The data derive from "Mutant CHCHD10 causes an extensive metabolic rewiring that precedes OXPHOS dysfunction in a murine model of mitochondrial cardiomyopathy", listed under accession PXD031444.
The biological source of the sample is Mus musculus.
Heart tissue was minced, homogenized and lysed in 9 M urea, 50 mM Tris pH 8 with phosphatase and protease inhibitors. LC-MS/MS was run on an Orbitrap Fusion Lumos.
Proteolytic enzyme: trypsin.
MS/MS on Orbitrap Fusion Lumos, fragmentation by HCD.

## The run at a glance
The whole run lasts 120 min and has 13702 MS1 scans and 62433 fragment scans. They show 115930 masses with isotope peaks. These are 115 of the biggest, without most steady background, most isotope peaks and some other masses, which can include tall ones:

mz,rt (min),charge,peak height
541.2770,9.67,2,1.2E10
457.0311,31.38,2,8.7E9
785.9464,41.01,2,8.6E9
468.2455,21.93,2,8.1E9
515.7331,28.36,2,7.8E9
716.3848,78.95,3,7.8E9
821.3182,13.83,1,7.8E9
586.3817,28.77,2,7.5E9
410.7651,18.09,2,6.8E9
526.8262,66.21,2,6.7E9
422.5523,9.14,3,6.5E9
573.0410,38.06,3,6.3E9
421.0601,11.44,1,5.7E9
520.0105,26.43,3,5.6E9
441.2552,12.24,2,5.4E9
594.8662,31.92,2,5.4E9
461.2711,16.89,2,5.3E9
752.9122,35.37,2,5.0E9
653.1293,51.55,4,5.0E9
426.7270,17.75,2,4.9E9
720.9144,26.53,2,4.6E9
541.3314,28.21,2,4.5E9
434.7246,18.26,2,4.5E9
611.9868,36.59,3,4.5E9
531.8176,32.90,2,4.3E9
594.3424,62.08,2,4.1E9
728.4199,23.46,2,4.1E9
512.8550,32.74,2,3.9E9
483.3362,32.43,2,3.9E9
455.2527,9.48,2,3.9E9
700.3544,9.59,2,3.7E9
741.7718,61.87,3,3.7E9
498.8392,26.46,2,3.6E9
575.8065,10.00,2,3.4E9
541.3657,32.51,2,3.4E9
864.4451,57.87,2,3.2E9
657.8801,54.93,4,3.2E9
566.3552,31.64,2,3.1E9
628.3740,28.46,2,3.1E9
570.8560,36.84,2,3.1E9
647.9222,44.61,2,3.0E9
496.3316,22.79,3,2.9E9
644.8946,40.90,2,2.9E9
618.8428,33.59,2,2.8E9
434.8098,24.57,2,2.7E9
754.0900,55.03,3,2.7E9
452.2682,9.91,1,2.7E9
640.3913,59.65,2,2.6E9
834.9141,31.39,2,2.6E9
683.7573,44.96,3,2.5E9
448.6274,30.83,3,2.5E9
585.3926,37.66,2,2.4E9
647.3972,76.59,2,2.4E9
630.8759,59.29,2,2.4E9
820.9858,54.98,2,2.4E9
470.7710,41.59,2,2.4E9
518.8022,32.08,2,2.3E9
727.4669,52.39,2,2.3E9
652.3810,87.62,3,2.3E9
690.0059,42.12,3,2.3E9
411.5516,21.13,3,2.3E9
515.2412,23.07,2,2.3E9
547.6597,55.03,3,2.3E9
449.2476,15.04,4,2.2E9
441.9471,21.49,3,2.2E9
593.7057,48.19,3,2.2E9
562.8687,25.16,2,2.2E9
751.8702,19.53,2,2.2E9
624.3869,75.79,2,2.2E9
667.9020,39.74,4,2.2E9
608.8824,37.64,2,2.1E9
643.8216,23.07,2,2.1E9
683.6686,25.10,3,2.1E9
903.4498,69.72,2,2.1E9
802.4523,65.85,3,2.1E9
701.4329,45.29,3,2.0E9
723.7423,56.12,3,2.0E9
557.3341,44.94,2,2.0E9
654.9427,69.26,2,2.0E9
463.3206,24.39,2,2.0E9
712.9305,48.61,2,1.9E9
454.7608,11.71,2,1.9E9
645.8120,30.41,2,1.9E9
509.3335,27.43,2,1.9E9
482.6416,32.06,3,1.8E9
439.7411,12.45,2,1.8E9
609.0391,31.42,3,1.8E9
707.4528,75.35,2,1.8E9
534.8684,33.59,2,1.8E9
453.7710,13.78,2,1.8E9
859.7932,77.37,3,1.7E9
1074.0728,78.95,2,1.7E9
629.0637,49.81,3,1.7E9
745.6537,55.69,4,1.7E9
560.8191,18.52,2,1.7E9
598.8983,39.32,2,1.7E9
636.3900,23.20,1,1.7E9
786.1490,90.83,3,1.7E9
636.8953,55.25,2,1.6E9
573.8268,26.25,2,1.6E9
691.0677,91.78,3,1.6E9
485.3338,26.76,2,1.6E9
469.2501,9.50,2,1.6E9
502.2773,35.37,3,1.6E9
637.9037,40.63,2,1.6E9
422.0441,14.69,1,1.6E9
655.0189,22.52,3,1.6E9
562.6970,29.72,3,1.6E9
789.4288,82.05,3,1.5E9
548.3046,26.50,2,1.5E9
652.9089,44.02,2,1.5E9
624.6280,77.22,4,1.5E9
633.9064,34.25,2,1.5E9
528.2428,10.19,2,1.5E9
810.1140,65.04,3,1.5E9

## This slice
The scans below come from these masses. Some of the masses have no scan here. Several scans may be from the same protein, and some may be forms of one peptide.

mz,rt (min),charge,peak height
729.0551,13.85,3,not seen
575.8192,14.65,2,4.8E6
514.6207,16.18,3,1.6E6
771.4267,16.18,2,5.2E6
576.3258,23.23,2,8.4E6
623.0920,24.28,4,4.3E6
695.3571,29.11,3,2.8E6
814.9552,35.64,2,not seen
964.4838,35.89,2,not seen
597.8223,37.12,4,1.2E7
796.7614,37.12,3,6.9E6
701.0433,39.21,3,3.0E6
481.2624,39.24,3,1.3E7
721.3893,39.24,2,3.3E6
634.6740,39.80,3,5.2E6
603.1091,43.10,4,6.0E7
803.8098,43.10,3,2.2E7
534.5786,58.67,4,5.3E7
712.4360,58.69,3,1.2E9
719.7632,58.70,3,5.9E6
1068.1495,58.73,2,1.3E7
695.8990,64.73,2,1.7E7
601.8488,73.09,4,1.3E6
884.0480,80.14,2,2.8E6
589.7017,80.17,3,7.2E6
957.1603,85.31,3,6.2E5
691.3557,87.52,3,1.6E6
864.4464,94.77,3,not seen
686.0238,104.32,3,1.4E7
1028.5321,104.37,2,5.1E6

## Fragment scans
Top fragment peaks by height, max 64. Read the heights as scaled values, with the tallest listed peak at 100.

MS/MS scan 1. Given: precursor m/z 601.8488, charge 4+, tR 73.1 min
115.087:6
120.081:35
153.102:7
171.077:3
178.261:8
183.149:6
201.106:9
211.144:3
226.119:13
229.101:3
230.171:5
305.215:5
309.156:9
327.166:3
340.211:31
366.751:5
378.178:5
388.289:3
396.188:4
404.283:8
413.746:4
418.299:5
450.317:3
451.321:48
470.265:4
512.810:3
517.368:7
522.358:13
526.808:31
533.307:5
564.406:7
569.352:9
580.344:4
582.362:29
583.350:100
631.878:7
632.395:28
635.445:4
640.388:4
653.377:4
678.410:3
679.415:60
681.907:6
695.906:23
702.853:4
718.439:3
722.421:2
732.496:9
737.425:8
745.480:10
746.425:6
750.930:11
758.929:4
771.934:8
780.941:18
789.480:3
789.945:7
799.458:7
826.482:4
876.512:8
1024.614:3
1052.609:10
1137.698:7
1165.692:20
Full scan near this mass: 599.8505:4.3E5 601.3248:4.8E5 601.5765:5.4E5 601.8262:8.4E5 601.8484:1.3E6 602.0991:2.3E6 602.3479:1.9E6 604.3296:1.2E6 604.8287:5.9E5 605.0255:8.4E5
Ions assigned: 120.081: Imm-F | 183.149: int LP-CO | 201.106: int PM-CO | 211.144: int LP | 226.119: int PQ | 229.101: int PM | 305.215: whole tag | 309.156: int PQT-H2O | 327.166: int PQT | 340.211: y3++ | 413.746: y4++ | 451.321: y1 | 470.265: b5++ | 526.808: b6++ | 582.362: y2 | 583.350: b7++ | 631.878: b8++ | 679.415: y3 | 695.906: b9++ | 737.425: b10-H2O++ | 746.425: b10++ | 780.941: b11-H2O++ | 789.945: b11++ | 826.482: y4 | 1024.614: a6 | 1052.609: b6 | 1137.698: a7 | 1165.692: b7
Candidate: [TMTpro]-YRDTVLLPQTSFPMK[TMTpro] [99%]
Protein: Isoleucine--tRNA ligase, mitochondrial (Iars2, Q8BIJ6)

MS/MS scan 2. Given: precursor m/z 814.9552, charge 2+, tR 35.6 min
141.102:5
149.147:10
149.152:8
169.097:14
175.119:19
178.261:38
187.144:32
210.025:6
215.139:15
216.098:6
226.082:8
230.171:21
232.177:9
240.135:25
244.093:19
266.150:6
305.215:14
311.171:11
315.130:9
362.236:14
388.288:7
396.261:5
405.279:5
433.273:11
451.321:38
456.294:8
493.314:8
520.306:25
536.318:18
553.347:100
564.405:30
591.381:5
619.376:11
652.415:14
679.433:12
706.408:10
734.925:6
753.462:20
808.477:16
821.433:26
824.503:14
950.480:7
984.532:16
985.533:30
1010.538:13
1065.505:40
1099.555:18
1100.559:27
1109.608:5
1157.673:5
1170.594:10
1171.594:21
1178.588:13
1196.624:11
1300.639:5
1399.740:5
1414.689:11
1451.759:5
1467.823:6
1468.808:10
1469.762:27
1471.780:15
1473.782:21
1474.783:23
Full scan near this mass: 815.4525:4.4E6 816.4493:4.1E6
Ions assigned: 305.215: whole tag | 362.236: b1 | 405.279: a2 | 433.273: b2 | 451.321: y1 | 520.306: b3 | 564.405: y2 | 591.381: a4 | 619.376: b4 | 679.433: y3 | 706.408: b5 | 808.477: y4 | 821.433: b6 | 950.480: b7 | 1010.538: y6 | 1065.505: b8 | 1109.608: y7 | 1178.588: b9 | 1196.624: y8
Candidate: [TMTpro]-GASVSDEDLK[TMTpro] [99%]
Protein: MICOS complex subunit Mic19 (Chchd3, Q9CRB9)

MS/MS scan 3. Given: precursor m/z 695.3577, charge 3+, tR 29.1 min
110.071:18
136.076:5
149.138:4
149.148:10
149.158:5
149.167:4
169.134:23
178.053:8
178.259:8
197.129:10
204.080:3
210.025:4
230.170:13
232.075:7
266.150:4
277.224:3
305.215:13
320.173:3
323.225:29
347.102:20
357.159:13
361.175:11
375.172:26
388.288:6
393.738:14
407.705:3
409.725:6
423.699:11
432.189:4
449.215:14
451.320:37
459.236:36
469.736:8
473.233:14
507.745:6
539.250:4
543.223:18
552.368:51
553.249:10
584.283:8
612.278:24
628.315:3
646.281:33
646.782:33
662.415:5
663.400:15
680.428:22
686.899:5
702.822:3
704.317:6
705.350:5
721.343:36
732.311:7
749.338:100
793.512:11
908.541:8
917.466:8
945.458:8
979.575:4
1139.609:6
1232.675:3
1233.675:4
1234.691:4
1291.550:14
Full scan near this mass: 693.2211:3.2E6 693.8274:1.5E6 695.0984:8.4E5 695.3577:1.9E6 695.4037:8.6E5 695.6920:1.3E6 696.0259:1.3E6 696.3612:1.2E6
Ions assigned: 110.071: Imm-H | 136.076: Imm-Y | 169.134: int PV-CO | 197.129: int PV | 204.080: int C[Carbamidomethyl]A-CO | 232.075: int C[Carbamidomethyl]A | 305.215: whole tag | 320.173: b2 | 347.102: int C[Carbamidomethyl]AD | 357.159: int PVC[Carbamidomethyl] | 375.172: b5++ | 423.699: b6++ | 432.189: b3-NH3 | 449.215: b3 | 451.320: y1 | 473.233: b7++ | 543.223: int PVC[Carbamidomethyl]AD | 552.368: y2 | 553.249: b8++ | 584.283: a4 | 612.278: b4 | 646.281: b10++ | 646.782: b10++ M+1 | 662.415: y3-H2O | 663.400: y3-NH3 | 680.428: y3 | 702.822: b11++ | 721.343: a5 | 732.311: b5-NH3 | 749.338: b5 | 793.512: y4 | 908.541: y5 | 917.466: a7 | 945.458: b7 | 979.575: y6 | 1139.609: y7 | 1291.550: b10
Candidate: RYEYHPVC[Carbamidomethyl]ADLQTK[TMTpro] [99%]
Protein: MICOS complex subunit Mic19 (Chchd3, Q9CRB9)

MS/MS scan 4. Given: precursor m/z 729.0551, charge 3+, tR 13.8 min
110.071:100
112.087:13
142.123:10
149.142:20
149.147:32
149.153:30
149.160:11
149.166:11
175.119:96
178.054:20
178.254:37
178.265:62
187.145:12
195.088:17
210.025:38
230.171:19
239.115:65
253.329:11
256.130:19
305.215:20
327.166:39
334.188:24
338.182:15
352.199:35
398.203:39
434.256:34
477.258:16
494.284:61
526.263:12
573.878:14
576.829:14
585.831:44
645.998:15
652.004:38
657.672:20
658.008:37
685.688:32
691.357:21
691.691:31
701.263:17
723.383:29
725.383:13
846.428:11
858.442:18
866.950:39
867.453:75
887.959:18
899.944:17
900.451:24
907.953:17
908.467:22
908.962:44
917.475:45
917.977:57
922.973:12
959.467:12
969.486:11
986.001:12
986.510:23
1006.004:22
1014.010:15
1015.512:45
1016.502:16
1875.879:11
Ions assigned: 110.071: Imm-H | 112.087: Imm-R-NH3 | 175.119: y1 | 187.145: a2 | 305.215: whole tag | 334.188: b3-H2O | 352.199: b3 | 477.258: y3-NH3 | 494.284: y3 | 576.829: y6-H2O++ | 585.831: y6++ | 657.672: y13+++ | 658.008: y13+++ M+1 | 691.357: y14+++ | 691.691: y14+++ M+1 | 723.383: parent-NH3+++ | 846.428: b12++ | 858.442: y11-NH3++ | 866.950: y11++ | 867.453: y11++ M+1 | 900.451: b8 | 908.467: y12-H2O++ | 908.962: y12-NH3++ | 917.475: y12++ | 917.977: y12++ M+1 | 986.001: y13++ | 986.510: y13++ M+1 | 1006.004: b14++
Candidate: ITHTGQVYDEK[TMTpro]DYRR [90%]
Protein: NADH dehydrogenase [ubiquinone] iron-sulfur protein 6, mitochondrial (Ndufs6, P52503)

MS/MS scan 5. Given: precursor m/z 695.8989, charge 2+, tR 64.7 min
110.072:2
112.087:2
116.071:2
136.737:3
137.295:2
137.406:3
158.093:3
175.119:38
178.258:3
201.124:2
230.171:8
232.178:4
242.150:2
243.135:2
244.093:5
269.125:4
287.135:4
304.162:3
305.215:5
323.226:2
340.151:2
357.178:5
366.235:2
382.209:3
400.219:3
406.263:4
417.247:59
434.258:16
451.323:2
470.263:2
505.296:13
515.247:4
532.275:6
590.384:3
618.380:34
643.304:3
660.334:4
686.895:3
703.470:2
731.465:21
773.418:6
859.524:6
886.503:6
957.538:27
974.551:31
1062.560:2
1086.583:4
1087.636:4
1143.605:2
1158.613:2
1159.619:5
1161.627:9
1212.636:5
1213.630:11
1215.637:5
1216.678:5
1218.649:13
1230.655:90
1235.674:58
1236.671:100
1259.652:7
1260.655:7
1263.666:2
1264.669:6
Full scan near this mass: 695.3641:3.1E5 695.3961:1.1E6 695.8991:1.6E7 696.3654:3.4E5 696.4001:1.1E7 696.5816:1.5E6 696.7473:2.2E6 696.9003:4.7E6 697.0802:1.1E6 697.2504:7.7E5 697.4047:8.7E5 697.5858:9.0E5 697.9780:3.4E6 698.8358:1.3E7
Ions assigned: 112.087: Imm-R-NH3 | 158.093: y1-NH3 | 175.119: y1 | 242.150: int IQ | 243.135: int LE | 244.093: int QD | 287.135: y2-NH3 | 304.162: y2 | 305.215: whole tag | 357.178: int IQD | 400.219: y3-NH3 | 406.263: a1 | 417.247: y3 | 434.258: b1 | 470.263: y8-H2O++ | 505.296: b2 | 515.247: y4-NH3 | 532.275: y4 | 590.384: a3 | 618.380: b3 | 643.304: y5-NH3 | 660.334: y5 | 686.895: parent-H2O++ | 703.470: a4 | 731.465: b4 | 773.418: y6 | 859.524: b5 | 886.503: y7 | 957.538: y8 | 974.551: b6 | 1087.636: b7 | 1216.678: b8
Candidate: [TMTpro]-EALIQDLER [99%]
Protein: Myotilin (Myot, Q9JIF9)

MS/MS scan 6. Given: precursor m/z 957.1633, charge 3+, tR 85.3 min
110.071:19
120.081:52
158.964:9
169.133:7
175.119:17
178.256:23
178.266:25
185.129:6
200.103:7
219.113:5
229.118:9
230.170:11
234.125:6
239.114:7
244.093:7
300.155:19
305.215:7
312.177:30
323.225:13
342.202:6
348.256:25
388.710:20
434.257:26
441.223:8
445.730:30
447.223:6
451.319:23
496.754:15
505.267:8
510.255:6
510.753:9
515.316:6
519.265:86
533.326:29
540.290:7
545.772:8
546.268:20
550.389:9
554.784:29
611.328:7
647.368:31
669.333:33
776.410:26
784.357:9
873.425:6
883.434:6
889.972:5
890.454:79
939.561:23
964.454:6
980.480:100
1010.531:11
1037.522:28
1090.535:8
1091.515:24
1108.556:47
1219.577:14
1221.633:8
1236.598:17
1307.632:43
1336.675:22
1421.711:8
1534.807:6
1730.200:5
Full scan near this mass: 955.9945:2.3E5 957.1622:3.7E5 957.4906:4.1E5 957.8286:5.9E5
Ions assigned: 110.071: Imm-H | 120.081: Imm-F | 175.119: y1 | 185.129: int AI | 200.103: int AQ | 219.113: int FA | 229.118: int ID | 244.093: int NE | 300.155: int AID | 305.215: whole tag | 312.177: y2 | 342.202: int IDL | 434.257: b1 | 441.223: y3 | 447.223: int FAID | 515.316: b2-H2O | 533.326: b2 | 540.290: y4 | 545.772: y9-H2O++ | 647.368: b3 | 669.333: y5 | 776.410: b4 | 784.357: y6 | 873.425: b5-NH3 | 883.434: y7 | 890.454: b5 | 980.480: y8 | 1037.522: b6 | 1108.556: b7 | 1219.577: y10-NH3 | 1221.633: b8 | 1236.598: y10 | 1307.632: y11 | 1336.675: b9
Candidate: [TMTpro]-EVNENFAIDLIAQQPVN[Deamidated]EVEHR [99%]
Protein: NADH dehydrogenase [ubiquinone] iron-sulfur protein 6, mitochondrial (Ndufs6, P52503)

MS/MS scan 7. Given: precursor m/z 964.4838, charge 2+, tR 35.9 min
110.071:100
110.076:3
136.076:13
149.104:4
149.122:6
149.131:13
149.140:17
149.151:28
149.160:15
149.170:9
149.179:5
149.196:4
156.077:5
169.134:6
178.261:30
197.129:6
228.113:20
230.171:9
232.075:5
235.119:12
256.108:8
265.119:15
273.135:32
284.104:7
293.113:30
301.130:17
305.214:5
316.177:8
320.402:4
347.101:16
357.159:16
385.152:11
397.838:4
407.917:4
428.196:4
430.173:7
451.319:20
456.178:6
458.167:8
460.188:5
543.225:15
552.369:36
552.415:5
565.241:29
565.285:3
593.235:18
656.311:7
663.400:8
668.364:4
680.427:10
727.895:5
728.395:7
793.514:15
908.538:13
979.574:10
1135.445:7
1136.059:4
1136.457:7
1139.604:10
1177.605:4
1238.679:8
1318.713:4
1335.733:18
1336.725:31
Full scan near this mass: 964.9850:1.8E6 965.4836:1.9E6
Relative to scan 3, this peptide measures about 156.10 Da lighter. Recurring here: that scan's y1, y2, y3, y4, y5, y6 and y7. Shifted by that mass: scan 3's b3 to 293.113 (b2 here), b4 to 456.178 (b3 here), b5 to 593.235 (b4 here), b10 to 1135.445 (b9 here).
Ions assigned: 110.071: Imm-H | 136.076: Imm-Y | 169.134: int PV-CO | 197.129: int PV | 232.075: int C[Carbamidomethyl]A | 235.119: int HP | 265.119: a2 | 273.135: int YH-CO | 293.113: b2 | 301.130: int YH | 305.214: whole tag | 347.101: int C[Carbamidomethyl]AD | 357.159: int PVC[Carbamidomethyl] | 428.196: int PVC[Carbamidomethyl]A | 430.173: int EYH | 451.319: y1 | 456.178: b3 | 460.188: int C[Carbamidomethyl]ADL | 543.225: int PVC[Carbamidomethyl]AD | 552.369: y2 | 565.241: a4 | 593.235: b4 | 656.311: int PVC[Carbamidomethyl]ADL | 663.400: y3-NH3 | 668.364: y9++ | 680.427: y3 | 727.895: y10-H2O++ | 728.395: y10-NH3++ | 793.514: y4 | 908.538: y5 | 979.574: y6 | 1135.445: b9 | 1136.457: b9 M+1 | 1139.604: y7 | 1238.679: y8 | 1318.713: y9-NH3 | 1335.733: y9
Candidate: YEYHPVC[Carbamidomethyl]ADLQTK[TMTpro] [99%]
Protein: MICOS complex subunit Mic19 (Chchd3, Q9CRB9)

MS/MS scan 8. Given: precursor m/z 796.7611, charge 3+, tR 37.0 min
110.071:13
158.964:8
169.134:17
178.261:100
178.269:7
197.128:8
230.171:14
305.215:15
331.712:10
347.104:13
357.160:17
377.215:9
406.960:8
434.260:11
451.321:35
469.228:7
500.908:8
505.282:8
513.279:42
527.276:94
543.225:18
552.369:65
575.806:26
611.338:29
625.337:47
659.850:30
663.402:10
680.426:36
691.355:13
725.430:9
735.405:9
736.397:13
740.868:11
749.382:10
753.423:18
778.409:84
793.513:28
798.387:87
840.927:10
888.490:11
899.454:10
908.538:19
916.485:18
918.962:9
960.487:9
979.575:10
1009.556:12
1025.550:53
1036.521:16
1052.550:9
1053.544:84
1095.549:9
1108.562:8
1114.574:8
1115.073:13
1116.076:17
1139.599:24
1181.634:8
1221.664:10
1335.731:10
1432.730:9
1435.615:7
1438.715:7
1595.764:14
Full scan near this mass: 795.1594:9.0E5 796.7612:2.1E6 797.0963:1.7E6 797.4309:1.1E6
Relative to scan 3, the neutral mass is about 304.21 Da heavier. Shared peaks include that scan's y1, y2, y3, y4, y5, y6 and y7. Moved by the same mass, divided by the ion's charge: scan 3's b3 to 753.423, b4 to 916.485, b5 to 1053.544, b5++ to 527.276, b6++ to 575.806.
Ions assigned: 110.071: Imm-H | 169.134: int PV-CO | 197.128: int PV | 305.215: whole tag | 331.712: y3-H2O++ | 347.104: int C[Carbamidomethyl]AD | 357.160: int PVC[Carbamidomethyl] | 377.215: b3++ | 451.321: y1 | 527.276: b5++ | 543.225: int PVC[Carbamidomethyl]AD | 552.369: y2 | 575.806: b6++ | 625.337: b7++ | 659.850: y9-NH3++ | 663.402: y3-NH3 | 680.426: y3 | 725.430: a3 | 735.405: b3-H2O | 736.397: b3-NH3 | 740.868: b9++ | 753.423: b3 | 793.513: y4 | 798.387: b10++ | 888.490: a4 | 899.454: b4-NH3 | 908.538: y5 | 916.485: b4 | 918.962: b12++ | 979.575: y6 | 1025.550: a5 | 1036.521: b5-NH3 | 1053.544: b5 | 1139.599: y7 | 1335.731: y9 | 1595.764: b10
Candidate: [TMTpro]-RYEYHPVC[Carbamidomethyl]ADLQTK[TMTpro] [99%]
Protein: MICOS complex subunit Mic19 (Chchd3, Q9CRB9)

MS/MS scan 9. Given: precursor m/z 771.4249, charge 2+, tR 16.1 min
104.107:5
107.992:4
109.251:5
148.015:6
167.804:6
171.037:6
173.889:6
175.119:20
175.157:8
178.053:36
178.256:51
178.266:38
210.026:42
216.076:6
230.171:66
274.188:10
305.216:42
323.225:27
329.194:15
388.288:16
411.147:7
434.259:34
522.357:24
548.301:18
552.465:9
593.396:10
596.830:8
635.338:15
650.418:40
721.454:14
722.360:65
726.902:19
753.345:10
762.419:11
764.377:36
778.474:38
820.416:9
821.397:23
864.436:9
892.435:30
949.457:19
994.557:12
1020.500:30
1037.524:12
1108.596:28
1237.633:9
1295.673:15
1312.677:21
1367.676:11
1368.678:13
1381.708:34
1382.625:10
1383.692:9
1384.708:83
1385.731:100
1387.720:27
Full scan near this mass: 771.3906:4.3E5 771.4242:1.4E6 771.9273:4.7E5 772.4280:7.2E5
Ions assigned: 305.216: whole tag | 434.259: b1 | 522.357: y2 | 548.301: b2 | 593.396: y3 | 635.338: b3 | 650.418: y4 | 721.454: y5 | 726.902: b9++ | 762.419: parent-H2O++ | 764.377: b4 | 778.474: y6 | 821.397: b5 | 864.436: a6 | 892.435: b6 | 949.457: b7 | 994.557: y8 | 1020.500: b8 | 1108.596: y9
Candidate: [TMTpro]-ENSEGAGAK[TMTpro]A [99%]
Protein: Prefoldin subunit 2 (Pfdn2, O70591)

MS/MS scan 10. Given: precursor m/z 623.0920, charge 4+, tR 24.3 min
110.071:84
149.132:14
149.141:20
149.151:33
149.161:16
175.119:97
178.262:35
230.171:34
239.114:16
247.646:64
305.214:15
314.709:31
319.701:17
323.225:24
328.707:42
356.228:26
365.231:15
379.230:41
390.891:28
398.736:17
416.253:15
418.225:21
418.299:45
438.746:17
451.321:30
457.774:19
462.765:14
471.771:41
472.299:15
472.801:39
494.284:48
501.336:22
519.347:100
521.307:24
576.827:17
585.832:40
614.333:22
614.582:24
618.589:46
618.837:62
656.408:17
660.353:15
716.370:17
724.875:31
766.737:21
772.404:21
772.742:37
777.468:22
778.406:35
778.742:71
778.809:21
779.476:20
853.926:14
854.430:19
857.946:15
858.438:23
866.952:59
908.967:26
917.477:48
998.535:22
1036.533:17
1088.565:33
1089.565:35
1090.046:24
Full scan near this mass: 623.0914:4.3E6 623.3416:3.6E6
Compared with scan 4, the neutral mass is about 304.20 Da heavier. The peaks in common include that scan's y1, y3, y6++, y11++ and y12++. Shifted by that mass, divided by the ion's charge: that scan's b3 to 656.408, b12++ to 998.535.
Ions assigned: 110.071: Imm-H | 175.119: y1 | 239.114: int TH | 247.646: y3++ | 305.214: whole tag | 319.701: b3-H2O++ | 328.707: b3++ | 379.230: b4++ | 390.891: y6+++ | 398.736: b5-H2O++ | 418.299: b1 | 462.765: b6-H2O++ | 471.771: b6++ | 494.284: y3 | 501.336: b2-H2O | 519.347: b2 | 521.307: b7++ | 576.827: y6-H2O++ | 585.832: y6++ | 618.589: parent-H2O++++ | 618.837: parent-NH3++++ | 656.408: b3 | 660.353: b9++ | 724.875: b10++ | 857.946: y11-H2O++ | 858.438: y11-NH3++ | 866.952: y11++ | 908.967: y12-NH3++ | 917.477: y12++ | 998.535: b12++ | 1036.533: y14++
Candidate: [TMTpro]-ITHTGQVYDEK[TMTpro]DYRR [99%]
Protein: NADH dehydrogenase [ubiquinone] iron-sulfur protein 6, mitochondrial (Ndufs6, P52503)

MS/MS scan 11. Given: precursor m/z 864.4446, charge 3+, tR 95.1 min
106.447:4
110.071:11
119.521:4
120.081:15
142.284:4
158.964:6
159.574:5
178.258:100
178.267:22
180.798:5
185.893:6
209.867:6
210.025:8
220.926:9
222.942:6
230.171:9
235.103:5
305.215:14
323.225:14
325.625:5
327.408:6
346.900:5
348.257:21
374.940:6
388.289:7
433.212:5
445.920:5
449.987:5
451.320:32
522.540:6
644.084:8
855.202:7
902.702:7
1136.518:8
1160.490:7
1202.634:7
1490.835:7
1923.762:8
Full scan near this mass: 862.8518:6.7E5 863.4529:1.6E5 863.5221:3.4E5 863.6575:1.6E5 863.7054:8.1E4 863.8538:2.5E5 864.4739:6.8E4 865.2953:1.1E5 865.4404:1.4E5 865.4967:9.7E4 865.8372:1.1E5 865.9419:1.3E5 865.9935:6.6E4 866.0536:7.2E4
Ions assigned: no assignments
Candidate: unidentified

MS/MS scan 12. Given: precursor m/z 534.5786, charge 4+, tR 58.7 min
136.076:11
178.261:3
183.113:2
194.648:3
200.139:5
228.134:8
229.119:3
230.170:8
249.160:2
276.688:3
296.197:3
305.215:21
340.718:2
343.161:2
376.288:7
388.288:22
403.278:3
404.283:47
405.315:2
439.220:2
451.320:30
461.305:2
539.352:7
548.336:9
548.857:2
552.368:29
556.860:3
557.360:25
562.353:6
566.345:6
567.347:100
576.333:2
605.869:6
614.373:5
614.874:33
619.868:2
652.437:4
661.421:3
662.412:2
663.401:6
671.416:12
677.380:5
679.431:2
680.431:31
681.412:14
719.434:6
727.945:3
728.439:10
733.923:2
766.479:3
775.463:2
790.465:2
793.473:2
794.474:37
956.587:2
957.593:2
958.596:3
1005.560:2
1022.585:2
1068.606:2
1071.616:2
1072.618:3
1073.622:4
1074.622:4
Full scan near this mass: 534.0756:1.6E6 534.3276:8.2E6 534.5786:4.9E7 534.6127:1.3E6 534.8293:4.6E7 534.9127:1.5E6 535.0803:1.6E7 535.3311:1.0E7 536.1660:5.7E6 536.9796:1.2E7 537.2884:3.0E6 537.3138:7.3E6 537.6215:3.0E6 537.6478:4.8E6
Ions assigned: 136.076: Imm-Y | 200.139: int IN-CO | 228.134: int IN | 229.119: int LD | 276.688: y2++ | 305.215: whole tag | 343.161: int NLD | 376.288: a1 | 404.283: b1 | 451.320: y1 | 539.352: a2 | 548.336: int DK[TMTpro] | 552.368: y2 | 557.360: y4++ | 562.353: int K[TMTpro]E | 567.347: b2 | 605.869: y5-H2O++ | 614.874: y5++ | 652.437: a3 | 661.421: int LDK[TMTpro] | 663.401: y3-H2O | 671.416: y6++ | 677.380: int DK[TMTpro]E | 680.431: b3 | 681.412: y3 | 719.434: b7-NH3++ | 727.945: b7++ | 728.439: y7++ | 766.479: a4 | 775.463: int NLDK[TMTpro] | 790.465: int LDK[TMTpro]E | 794.474: b4 | 1005.560: b6-NH3 | 1022.585: b6
Candidate: [TMTpro]-VYINLDK[TMTpro]ETK[TMTpro] [99%]
Protein: NADH dehydrogenase [ubiquinone] iron-sulfur protein 6, mitochondrial (Ndufs6, P52503)

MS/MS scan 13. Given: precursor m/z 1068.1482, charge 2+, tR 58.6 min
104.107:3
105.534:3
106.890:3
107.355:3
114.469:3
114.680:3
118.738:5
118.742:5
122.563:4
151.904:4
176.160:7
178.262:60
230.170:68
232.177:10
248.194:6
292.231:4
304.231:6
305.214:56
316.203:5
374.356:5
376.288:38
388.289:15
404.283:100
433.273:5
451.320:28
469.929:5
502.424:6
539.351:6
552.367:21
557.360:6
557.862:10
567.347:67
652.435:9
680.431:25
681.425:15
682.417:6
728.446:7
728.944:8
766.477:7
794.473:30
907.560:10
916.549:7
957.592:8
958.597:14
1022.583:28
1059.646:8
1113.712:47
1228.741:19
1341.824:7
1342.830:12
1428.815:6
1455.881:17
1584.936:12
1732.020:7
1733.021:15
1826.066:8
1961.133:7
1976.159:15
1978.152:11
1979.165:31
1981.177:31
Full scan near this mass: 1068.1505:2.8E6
The same neutral mass as scan 12, at another charge and at about the same time. Shared peaks include scan 12's b1, b2, b3, b4, b6, y1 and y2.
Ions assigned: 305.214: whole tag | 376.288: a1 | 404.283: b1 | 451.320: y1 | 539.351: a2 | 552.367: y2 | 567.347: b2 | 652.435: a3 | 680.431: b3 | 766.477: a4 | 794.473: b4 | 907.560: b5 | 1022.583: b6 | 1113.712: y4 | 1228.741: y5 | 1341.824: y6 | 1732.020: y9
Candidate: [TMTpro]-VYINLDK[TMTpro]ETK[TMTpro] [99%]
Protein: NADH dehydrogenase [ubiquinone] iron-sulfur protein 6, mitochondrial (Ndufs6, P52503)

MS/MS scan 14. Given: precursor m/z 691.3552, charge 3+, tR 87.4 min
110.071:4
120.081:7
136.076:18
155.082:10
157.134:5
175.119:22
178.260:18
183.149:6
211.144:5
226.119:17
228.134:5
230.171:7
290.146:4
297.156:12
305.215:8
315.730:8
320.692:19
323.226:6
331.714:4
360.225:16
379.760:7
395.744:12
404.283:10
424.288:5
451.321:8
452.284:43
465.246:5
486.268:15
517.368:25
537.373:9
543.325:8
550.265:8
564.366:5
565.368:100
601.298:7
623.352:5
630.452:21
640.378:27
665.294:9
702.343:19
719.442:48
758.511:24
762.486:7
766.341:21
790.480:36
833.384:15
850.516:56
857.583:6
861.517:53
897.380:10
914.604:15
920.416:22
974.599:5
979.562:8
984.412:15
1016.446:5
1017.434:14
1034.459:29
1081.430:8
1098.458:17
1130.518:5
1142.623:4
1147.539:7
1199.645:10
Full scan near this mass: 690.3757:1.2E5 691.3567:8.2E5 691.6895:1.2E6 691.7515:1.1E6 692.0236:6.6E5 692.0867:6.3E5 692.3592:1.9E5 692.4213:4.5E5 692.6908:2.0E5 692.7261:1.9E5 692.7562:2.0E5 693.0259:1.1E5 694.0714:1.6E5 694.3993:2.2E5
Ions assigned: 120.081: Imm-F | 155.082: int PG | 175.119: y1 | 183.149: int IP-CO | 211.144: int IP | 226.119: int PGA | 228.134: int LN | 290.146: y2 | 297.156: int PGAA | 305.215: whole tag | 424.288: a1 | 452.284: b1 | 486.268: y4-CH4SO | 537.373: a2 | 550.265: y4 | 565.368: b2 | 601.298: y5-CH4SO | 665.294: y5 | 702.343: y6-CH4SO | 719.442: b4 | 762.486: a5 | 766.341: y6 | 790.480: b5 | 833.384: y7-CH4SO | 861.517: b6 | 897.380: y7 | 920.416: y8-CH4SO | 974.599: b7 | 984.412: y8 | 1034.459: y9-CH4SO | 1081.430: y9-NH3 | 1098.458: y9 | 1147.539: y10-CH4SO
Candidate: [TMTpro]-FIPGAALNSMTDM[Oxidation]LDR [99%]
Protein: Isoleucine--tRNA ligase, mitochondrial (Iars2, Q8BIJ6)

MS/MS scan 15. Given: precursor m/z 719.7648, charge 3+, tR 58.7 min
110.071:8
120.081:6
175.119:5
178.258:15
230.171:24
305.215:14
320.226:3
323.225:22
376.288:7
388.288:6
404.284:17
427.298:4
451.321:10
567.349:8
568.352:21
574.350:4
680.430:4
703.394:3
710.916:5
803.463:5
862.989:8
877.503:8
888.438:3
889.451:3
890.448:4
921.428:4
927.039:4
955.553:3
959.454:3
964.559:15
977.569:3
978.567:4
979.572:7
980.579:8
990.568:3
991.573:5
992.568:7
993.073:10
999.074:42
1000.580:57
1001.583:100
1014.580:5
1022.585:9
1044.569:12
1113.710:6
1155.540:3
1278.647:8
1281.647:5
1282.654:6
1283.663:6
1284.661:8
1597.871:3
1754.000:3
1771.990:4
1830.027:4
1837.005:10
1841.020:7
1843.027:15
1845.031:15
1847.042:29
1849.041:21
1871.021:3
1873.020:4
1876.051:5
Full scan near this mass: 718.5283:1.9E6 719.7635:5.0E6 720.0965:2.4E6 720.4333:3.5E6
Ions assigned: 305.215: whole tag | 376.288: a1 | 404.284: b1 | 451.321: y1 | 567.349: b2 | 680.430: b3 | 803.463: b8++ | 877.503: y9++ | 1044.569: b6 | 1113.710: y4 | 1754.000: y9
Candidate: [TMTpro]-VYINLDK[TMTpro]ETK[TMTpro], carrying a sodium ion in place of a proton (+21.982 Da) at an undetermined site [40%] / none of these [60%]
Protein: NADH dehydrogenase [ubiquinone] iron-sulfur protein 6, mitochondrial (Ndufs6, P52503), if the peptide is right

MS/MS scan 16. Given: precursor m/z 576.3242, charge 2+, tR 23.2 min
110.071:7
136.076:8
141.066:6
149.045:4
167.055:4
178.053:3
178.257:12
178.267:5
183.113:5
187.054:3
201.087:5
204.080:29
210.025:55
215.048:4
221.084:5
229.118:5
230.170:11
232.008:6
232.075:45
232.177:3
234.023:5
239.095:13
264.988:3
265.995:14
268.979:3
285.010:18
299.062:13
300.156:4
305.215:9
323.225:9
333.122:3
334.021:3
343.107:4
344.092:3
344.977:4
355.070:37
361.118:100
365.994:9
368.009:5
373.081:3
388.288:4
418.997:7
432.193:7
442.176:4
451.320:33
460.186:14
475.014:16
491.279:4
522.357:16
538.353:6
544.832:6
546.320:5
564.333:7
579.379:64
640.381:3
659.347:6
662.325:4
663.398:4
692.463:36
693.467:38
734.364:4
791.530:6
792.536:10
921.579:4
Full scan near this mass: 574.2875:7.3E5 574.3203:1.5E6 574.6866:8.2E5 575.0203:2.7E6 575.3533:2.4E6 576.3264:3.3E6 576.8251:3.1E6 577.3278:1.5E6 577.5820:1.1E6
Ions assigned: 201.087: int AE | 204.080: a2 | 229.118: int EV | 232.075: b2 | 300.156: int AEV | 305.215: whole tag | 333.122: a3 | 343.107: b3-H2O | 361.118: b3 | 432.193: a4 | 442.176: b4-H2O | 451.320: y1 | 460.186: b4 | 522.357: y2 | 579.379: y3 | 692.463: y4 | 791.530: y5
Candidate: C[Carbamidomethyl]AEVIGAK[TMTpro] [99%]
Protein: Isoleucine--tRNA ligase, mitochondrial (Iars2, Q8BIJ6)

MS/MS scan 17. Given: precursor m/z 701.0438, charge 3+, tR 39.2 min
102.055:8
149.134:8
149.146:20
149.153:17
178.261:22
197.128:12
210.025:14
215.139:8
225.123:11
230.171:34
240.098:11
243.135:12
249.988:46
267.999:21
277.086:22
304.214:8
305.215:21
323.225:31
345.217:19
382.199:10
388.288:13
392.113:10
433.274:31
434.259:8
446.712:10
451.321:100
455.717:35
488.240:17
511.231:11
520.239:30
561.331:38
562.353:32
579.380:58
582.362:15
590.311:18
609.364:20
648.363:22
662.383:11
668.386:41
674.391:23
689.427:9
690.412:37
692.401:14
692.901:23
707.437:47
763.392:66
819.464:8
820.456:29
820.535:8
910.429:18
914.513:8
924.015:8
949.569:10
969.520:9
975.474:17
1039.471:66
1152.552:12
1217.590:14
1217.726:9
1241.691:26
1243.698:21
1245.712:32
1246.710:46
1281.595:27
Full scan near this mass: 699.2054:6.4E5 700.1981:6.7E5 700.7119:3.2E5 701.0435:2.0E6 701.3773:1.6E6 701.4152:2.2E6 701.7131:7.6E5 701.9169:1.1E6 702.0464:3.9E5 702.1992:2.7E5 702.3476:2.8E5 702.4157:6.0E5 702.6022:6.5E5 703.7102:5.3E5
Ions assigned: 102.055: Imm-E | 305.215: whole tag | 392.113: int DM[Oxidation]E | 433.274: b1 | 451.321: y1 | 561.331: b2 | 562.353: y2-NH3 | 579.380: y2 | 648.363: b3 | 689.427: y3-H2O | 690.412: y3-NH3 | 707.437: y3 | 763.392: b4 | 910.429: b5 | 949.569: y5 | 975.474: b6-CH4SO | 1039.471: b6 | 1152.552: b7 | 1281.595: b8
Candidate: [TMTpro]-QQSDM[Oxidation]ELEIQQK[TMTpro] [99%]
Protein: Isoleucine--tRNA ligase, mitochondrial (Iars2, Q8BIJ6)

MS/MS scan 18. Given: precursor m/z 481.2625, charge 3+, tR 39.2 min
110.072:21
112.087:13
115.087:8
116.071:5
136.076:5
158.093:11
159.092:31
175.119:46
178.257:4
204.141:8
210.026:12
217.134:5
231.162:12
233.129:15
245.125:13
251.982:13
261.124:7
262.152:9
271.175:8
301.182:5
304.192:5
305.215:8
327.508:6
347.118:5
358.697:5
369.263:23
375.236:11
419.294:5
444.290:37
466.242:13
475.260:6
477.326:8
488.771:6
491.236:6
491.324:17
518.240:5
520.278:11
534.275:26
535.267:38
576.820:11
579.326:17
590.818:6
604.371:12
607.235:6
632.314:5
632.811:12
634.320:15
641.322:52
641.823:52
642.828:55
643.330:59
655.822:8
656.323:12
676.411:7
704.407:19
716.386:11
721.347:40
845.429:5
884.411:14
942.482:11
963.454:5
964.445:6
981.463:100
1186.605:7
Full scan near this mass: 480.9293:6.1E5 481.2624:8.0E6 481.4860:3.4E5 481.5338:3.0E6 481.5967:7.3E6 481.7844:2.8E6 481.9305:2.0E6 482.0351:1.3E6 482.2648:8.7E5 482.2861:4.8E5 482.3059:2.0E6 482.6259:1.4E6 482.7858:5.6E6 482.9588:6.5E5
Ions assigned: 112.087: Imm-R-NH3 | 136.076: Imm-Y | 158.093: y1-NH3 | 159.092: Imm-W | 175.119: y1 | 231.162: b1++ | 233.129: int PY-CO | 245.125: y2-NH3 | 261.124: int PY | 262.152: y2 | 271.175: b2-NH3++ | 305.215: whole tag | 347.118: int WC[Carbamidomethyl] | 375.236: y3 | 475.260: parent-H2O+++ | 491.236: y7++ | 518.240: y4-NH3 | 534.275: b5++ | 535.267: y4 | 590.818: b6++ | 607.235: int PYWC[Carbamidomethyl] | 704.407: b3-NH3 | 721.347: y5 | 884.411: y6 | 963.454: y7-H2O | 964.445: y7-NH3 | 981.463: y7
Candidate: [TMTpro]-RPYWC[Carbamidomethyl]ISR [99%]
Protein: Isoleucine--tRNA ligase, mitochondrial (Iars2, Q8BIJ6)

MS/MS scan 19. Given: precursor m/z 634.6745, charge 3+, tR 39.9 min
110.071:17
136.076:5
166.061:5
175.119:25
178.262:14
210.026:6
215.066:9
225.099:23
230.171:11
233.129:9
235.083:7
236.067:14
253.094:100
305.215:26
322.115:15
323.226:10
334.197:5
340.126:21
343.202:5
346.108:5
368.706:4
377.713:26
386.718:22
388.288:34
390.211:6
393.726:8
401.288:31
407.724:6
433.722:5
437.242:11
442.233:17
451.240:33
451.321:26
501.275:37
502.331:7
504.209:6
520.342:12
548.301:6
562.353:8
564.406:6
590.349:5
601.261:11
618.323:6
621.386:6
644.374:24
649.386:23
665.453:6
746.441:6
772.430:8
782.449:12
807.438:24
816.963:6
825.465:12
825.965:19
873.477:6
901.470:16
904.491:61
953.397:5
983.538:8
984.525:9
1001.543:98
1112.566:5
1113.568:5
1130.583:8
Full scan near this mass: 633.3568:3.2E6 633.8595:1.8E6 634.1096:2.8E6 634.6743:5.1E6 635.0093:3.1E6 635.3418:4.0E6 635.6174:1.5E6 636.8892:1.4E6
Ions assigned: 110.071: Imm-H | 136.076: Imm-Y | 175.119: y1 | 225.099: a2 | 235.083: b2-H2O | 253.094: b2 | 305.215: whole tag | 322.115: b3-H2O | 340.126: b3 | 377.713: b4-H2O++ | 386.718: b4++ | 401.288: y3 | 442.233: b5-H2O++ | 451.240: b5++ | 501.275: y9++ | 502.331: int SK[TMTpro]-H2O | 504.209: int PYGAD | 520.342: int SK[TMTpro] | 562.353: int K[TMTpro]E | 601.261: int PPYGAD | 644.374: y6 | 649.386: int SK[TMTpro]E | 746.441: int SK[TMTpro]EP | 772.430: b4 | 807.438: y7 | 825.465: y12++ | 825.965: y12++ M+1 | 873.477: a5 | 901.470: b5 | 904.491: y8 | 983.538: y9-H2O | 984.525: y9-NH3 | 1001.543: y9 | 1112.566: y10-H2O | 1113.568: y10-NH3 | 1130.583: y10
Candidate: DHSK[TMTpro]EPPYGADILR [99%]
Protein: Isoleucine--tRNA ligase, mitochondrial (Iars2, Q8BIJ6)

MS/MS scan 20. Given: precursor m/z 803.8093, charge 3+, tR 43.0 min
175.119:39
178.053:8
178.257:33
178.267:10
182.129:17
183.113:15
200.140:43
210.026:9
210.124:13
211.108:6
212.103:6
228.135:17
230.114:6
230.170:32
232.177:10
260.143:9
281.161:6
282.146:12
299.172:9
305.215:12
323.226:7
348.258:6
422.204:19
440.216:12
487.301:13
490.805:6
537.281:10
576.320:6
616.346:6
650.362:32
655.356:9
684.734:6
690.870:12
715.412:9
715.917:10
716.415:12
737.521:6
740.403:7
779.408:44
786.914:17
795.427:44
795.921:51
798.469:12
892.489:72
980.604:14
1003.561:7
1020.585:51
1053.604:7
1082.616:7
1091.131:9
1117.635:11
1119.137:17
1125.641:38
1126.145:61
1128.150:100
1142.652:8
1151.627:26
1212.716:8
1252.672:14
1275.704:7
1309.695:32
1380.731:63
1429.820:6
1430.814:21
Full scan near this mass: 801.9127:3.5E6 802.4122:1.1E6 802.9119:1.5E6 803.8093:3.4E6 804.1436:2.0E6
Ions assigned: 175.119: y1 | 305.215: whole tag | 487.301: y4 | 490.805: b3++ | 616.346: y5 | 715.412: y9++ | 715.917: y9++ M+1 | 716.415: y9++ M+2 | 737.521: b1 | 980.604: b3 | 1429.820: y9
Candidate: [TMTpro]-K[TMTpro]QDAFYK[TMTpro]EQLAR [90%]
Protein: MICOS complex subunit Mic19 (Chchd3, Q9CRB9)

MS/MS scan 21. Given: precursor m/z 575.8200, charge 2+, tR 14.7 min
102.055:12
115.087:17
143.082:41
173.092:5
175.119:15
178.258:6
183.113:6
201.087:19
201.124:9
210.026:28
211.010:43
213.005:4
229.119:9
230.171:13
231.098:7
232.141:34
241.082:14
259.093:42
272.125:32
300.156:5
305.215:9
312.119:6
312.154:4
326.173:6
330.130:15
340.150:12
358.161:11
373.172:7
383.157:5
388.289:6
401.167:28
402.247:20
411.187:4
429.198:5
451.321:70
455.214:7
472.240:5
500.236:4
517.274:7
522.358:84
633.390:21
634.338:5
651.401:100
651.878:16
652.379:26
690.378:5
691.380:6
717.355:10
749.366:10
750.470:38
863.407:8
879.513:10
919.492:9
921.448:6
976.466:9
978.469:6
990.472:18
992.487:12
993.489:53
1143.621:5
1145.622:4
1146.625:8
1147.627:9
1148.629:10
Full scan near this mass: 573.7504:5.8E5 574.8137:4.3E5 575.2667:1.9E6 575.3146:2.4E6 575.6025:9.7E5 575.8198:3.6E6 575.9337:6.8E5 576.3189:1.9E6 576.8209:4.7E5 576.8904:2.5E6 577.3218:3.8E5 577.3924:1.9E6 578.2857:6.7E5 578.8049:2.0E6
Ions assigned: 102.055: Imm-E | 115.087: a2 | 143.082: b2 | 173.092: int AE-CO | 201.087: int AE | 201.124: int EV-CO | 229.119: int EV | 231.098: int EE-CO | 241.082: int EE-H2O | 259.093: int EE | 272.125: b3 | 300.156: int VEA | 305.215: whole tag | 312.119: int AEE-H2O | 330.130: int AEE | 340.150: int EEV-H2O | 358.161: int EEV | 373.172: a4 | 383.157: b4-H2O | 401.167: b4 | 429.198: int AEEV | 451.321: y1 | 472.240: a5 | 500.236: b5 | 522.358: y2 | 633.390: y3-H2O | 651.401: y3 | 750.470: y4 | 879.513: y5
Candidate: AAEEVEAK[TMTpro] [99%]
Protein: MICOS complex subunit Mic19 (Chchd3, Q9CRB9)

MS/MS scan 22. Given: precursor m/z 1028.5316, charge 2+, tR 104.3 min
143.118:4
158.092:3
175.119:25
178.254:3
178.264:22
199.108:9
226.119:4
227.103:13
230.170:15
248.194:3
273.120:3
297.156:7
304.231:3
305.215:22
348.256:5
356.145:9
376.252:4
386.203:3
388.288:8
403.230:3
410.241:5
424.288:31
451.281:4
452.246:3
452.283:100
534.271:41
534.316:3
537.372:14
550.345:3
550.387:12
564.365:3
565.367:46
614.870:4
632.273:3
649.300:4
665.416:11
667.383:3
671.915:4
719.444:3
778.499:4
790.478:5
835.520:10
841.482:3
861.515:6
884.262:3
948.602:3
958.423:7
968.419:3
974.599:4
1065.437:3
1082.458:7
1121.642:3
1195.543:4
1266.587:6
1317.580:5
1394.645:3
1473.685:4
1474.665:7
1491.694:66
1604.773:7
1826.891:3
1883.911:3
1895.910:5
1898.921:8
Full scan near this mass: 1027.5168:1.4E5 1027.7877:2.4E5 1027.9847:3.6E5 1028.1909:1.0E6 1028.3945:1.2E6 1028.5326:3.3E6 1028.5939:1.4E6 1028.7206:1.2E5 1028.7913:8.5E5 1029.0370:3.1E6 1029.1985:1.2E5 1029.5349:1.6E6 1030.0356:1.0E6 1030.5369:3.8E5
Against scan 14, this peptide measures about 16.00 Da lighter. Recurring here: that scan's b1, b2, b4, b5, b6, b7 and y1. Moved by the same mass: scan 14's y4 to 534.271, y5 to 649.300, y8 to 968.419, y9 to 1082.458.
Ions assigned: 158.092: y1-NH3 | 175.119: y1 | 226.119: int PGA | 273.120: y2-NH3 | 297.156: int PGAA | 305.215: whole tag | 386.203: y3-NH3 | 403.230: y3 | 410.241: int PGAAL | 424.288: a1 | 452.283: b1 | 534.271: y4 | 537.372: a2 | 565.367: b2 | 632.273: y5-NH3 | 649.300: y5 | 719.444: b4 | 790.478: b5 | 861.515: b6 | 968.419: y8 | 974.599: b7 | 1065.437: y9-NH3 | 1082.458: y9 | 1195.543: y10 | 1266.587: y11 | 1394.645: y13 | 1473.685: y14-H2O | 1474.665: y14-NH3 | 1491.694: y14 | 1604.773: y15
Candidate: [TMTpro]-FIPGAALNSMTDMLDR [99%]
Protein: Isoleucine--tRNA ligase, mitochondrial (Iars2, Q8BIJ6)

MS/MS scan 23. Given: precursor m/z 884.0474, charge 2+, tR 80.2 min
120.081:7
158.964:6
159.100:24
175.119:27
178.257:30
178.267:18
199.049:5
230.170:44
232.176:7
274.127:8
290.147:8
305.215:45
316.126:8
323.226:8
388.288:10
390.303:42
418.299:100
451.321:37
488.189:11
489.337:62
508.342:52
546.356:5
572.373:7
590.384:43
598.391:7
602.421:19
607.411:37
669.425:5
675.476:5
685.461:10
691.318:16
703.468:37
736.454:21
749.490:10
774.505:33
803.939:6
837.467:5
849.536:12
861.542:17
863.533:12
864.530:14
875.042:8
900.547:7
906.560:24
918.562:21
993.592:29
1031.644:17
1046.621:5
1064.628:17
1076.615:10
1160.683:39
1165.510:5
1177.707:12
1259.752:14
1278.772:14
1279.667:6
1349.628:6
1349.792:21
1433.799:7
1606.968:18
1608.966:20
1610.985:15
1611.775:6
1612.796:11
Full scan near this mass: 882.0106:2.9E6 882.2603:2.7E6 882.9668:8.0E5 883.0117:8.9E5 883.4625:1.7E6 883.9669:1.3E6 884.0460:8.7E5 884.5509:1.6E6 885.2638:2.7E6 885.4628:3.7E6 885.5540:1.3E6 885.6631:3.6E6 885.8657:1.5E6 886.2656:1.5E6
Ions assigned: 305.215: whole tag | 390.303: a1 | 418.299: b1 | 451.321: y1 | 489.337: b2 | 508.342: y2 | 572.373: b3-H2O | 590.384: b3 | 607.411: y3 | 675.476: a4 | 685.461: b4-H2O | 703.468: b4 | 736.454: y4 | 774.505: b5 | 849.536: y5 | 861.542: b6 | 875.042: parent-H2O++ | 900.547: b7-H2O | 906.560: y6 | 918.562: b7 | 993.592: y7 | 1031.644: b8 | 1046.621: y8-H2O | 1064.628: y8 | 1160.683: b9 | 1177.707: y9 | 1259.752: b10 | 1278.772: y10 | 1349.792: y11
Candidate: [TMTpro]-IATLASGLEVGK[TMTpro] [99%]
Protein: Sodium/potassium-transporting ATPase subunit alpha-3 (Atp1a3, Q6PIC6)

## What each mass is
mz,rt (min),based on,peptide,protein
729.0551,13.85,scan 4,ITHTGQVYDEK[TMTpro]DYRR,Ndufs6
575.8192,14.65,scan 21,AAEEVEAK[TMTpro],Chchd3
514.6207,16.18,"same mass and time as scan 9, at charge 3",[TMTpro]-ENSEGAGAK[TMTpro]A,Pfdn2
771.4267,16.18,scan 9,[TMTpro]-ENSEGAGAK[TMTpro]A,Pfdn2
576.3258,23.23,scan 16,C[Carbamidomethyl]AEVIGAK[TMTpro],Iars2
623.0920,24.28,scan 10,[TMTpro]-ITHTGQVYDEK[TMTpro]DYRR,Ndufs6
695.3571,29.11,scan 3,RYEYHPVC[Carbamidomethyl]ADLQTK[TMTpro],Chchd3
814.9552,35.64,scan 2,[TMTpro]-GASVSDEDLK[TMTpro],Chchd3
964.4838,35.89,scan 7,YEYHPVC[Carbamidomethyl]ADLQTK[TMTpro],Chchd3
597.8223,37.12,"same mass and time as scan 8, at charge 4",[TMTpro]-RYEYHPVC[Carbamidomethyl]ADLQTK[TMTpro],Chchd3
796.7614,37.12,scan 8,[TMTpro]-RYEYHPVC[Carbamidomethyl]ADLQTK[TMTpro],Chchd3
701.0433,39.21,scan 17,[TMTpro]-QQSDM[Oxidation]ELEIQQK[TMTpro],Iars2
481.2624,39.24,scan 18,[TMTpro]-RPYWC[Carbamidomethyl]ISR,Iars2
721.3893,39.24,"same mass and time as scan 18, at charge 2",[TMTpro]-RPYWC[Carbamidomethyl]ISR,Iars2
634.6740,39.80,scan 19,DHSK[TMTpro]EPPYGADILR,Iars2
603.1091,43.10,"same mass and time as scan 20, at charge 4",[TMTpro]-K[TMTpro]QDAFYK[TMTpro]EQLAR,Chchd3
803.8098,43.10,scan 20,[TMTpro]-K[TMTpro]QDAFYK[TMTpro]EQLAR,Chchd3
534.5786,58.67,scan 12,[TMTpro]-VYINLDK[TMTpro]ETK[TMTpro],Ndufs6
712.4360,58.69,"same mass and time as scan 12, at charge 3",[TMTpro]-VYINLDK[TMTpro]ETK[TMTpro],Ndufs6
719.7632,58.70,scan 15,[TMTpro]-VYINLDK[TMTpro]ETK[TMTpro] with a sodium ion in place of a proton (+21.982 Da) (unlocalised) (only a guess),"Ndufs6, if the peptide is right"
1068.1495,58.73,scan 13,[TMTpro]-VYINLDK[TMTpro]ETK[TMTpro],Ndufs6
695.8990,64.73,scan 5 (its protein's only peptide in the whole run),[TMTpro]-EALIQDLER,Myot (rests on one peptide)
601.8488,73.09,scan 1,[TMTpro]-YRDTVLLPQTSFPMK[TMTpro],Iars2
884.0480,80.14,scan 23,[TMTpro]-IATLASGLEVGK[TMTpro],Atp1a3
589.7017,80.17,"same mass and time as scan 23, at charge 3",[TMTpro]-IATLASGLEVGK[TMTpro],Atp1a3
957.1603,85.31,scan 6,[TMTpro]-EVNENFAIDLIAQQPVN[Deamidated]EVEHR,Ndufs6
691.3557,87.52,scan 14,[TMTpro]-FIPGAALNSMTDM[Oxidation]LDR,Iars2
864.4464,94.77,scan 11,no label,-
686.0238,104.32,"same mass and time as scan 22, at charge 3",[TMTpro]-FIPGAALNSMTDMLDR,Iars2
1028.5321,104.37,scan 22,[TMTpro]-FIPGAALNSMTDMLDR,Iars2

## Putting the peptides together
- Scans 1, 14, 16, 17, 18, 19 and 22: 6 peptides of Isoleucine--tRNA ligase, mitochondrial (Iars2, Q8BIJ6). These scans cover residues 60-74, 79-90, 501-524, 684-697 and 1005-1012 of its 1012 residues.
- Scans 2, 3, 7, 8, 20 and 21: 5 peptides of MICOS complex subunit Mic19 (Chchd3, Q9CRB9). These scans cover residues 54-63, 136-147, 166-173 and 176-189 of its 227 residues.
- Scans 4, 6, 10, 12 and 13: 3 peptides of NADH dehydrogenase [ubiquinone] iron-sulfur protein 6, mitochondrial (Ndufs6, P52503). These scans cover residues 31-45, 54-75 and 91-100 of its 116 residues. Scan 15 may belong here too.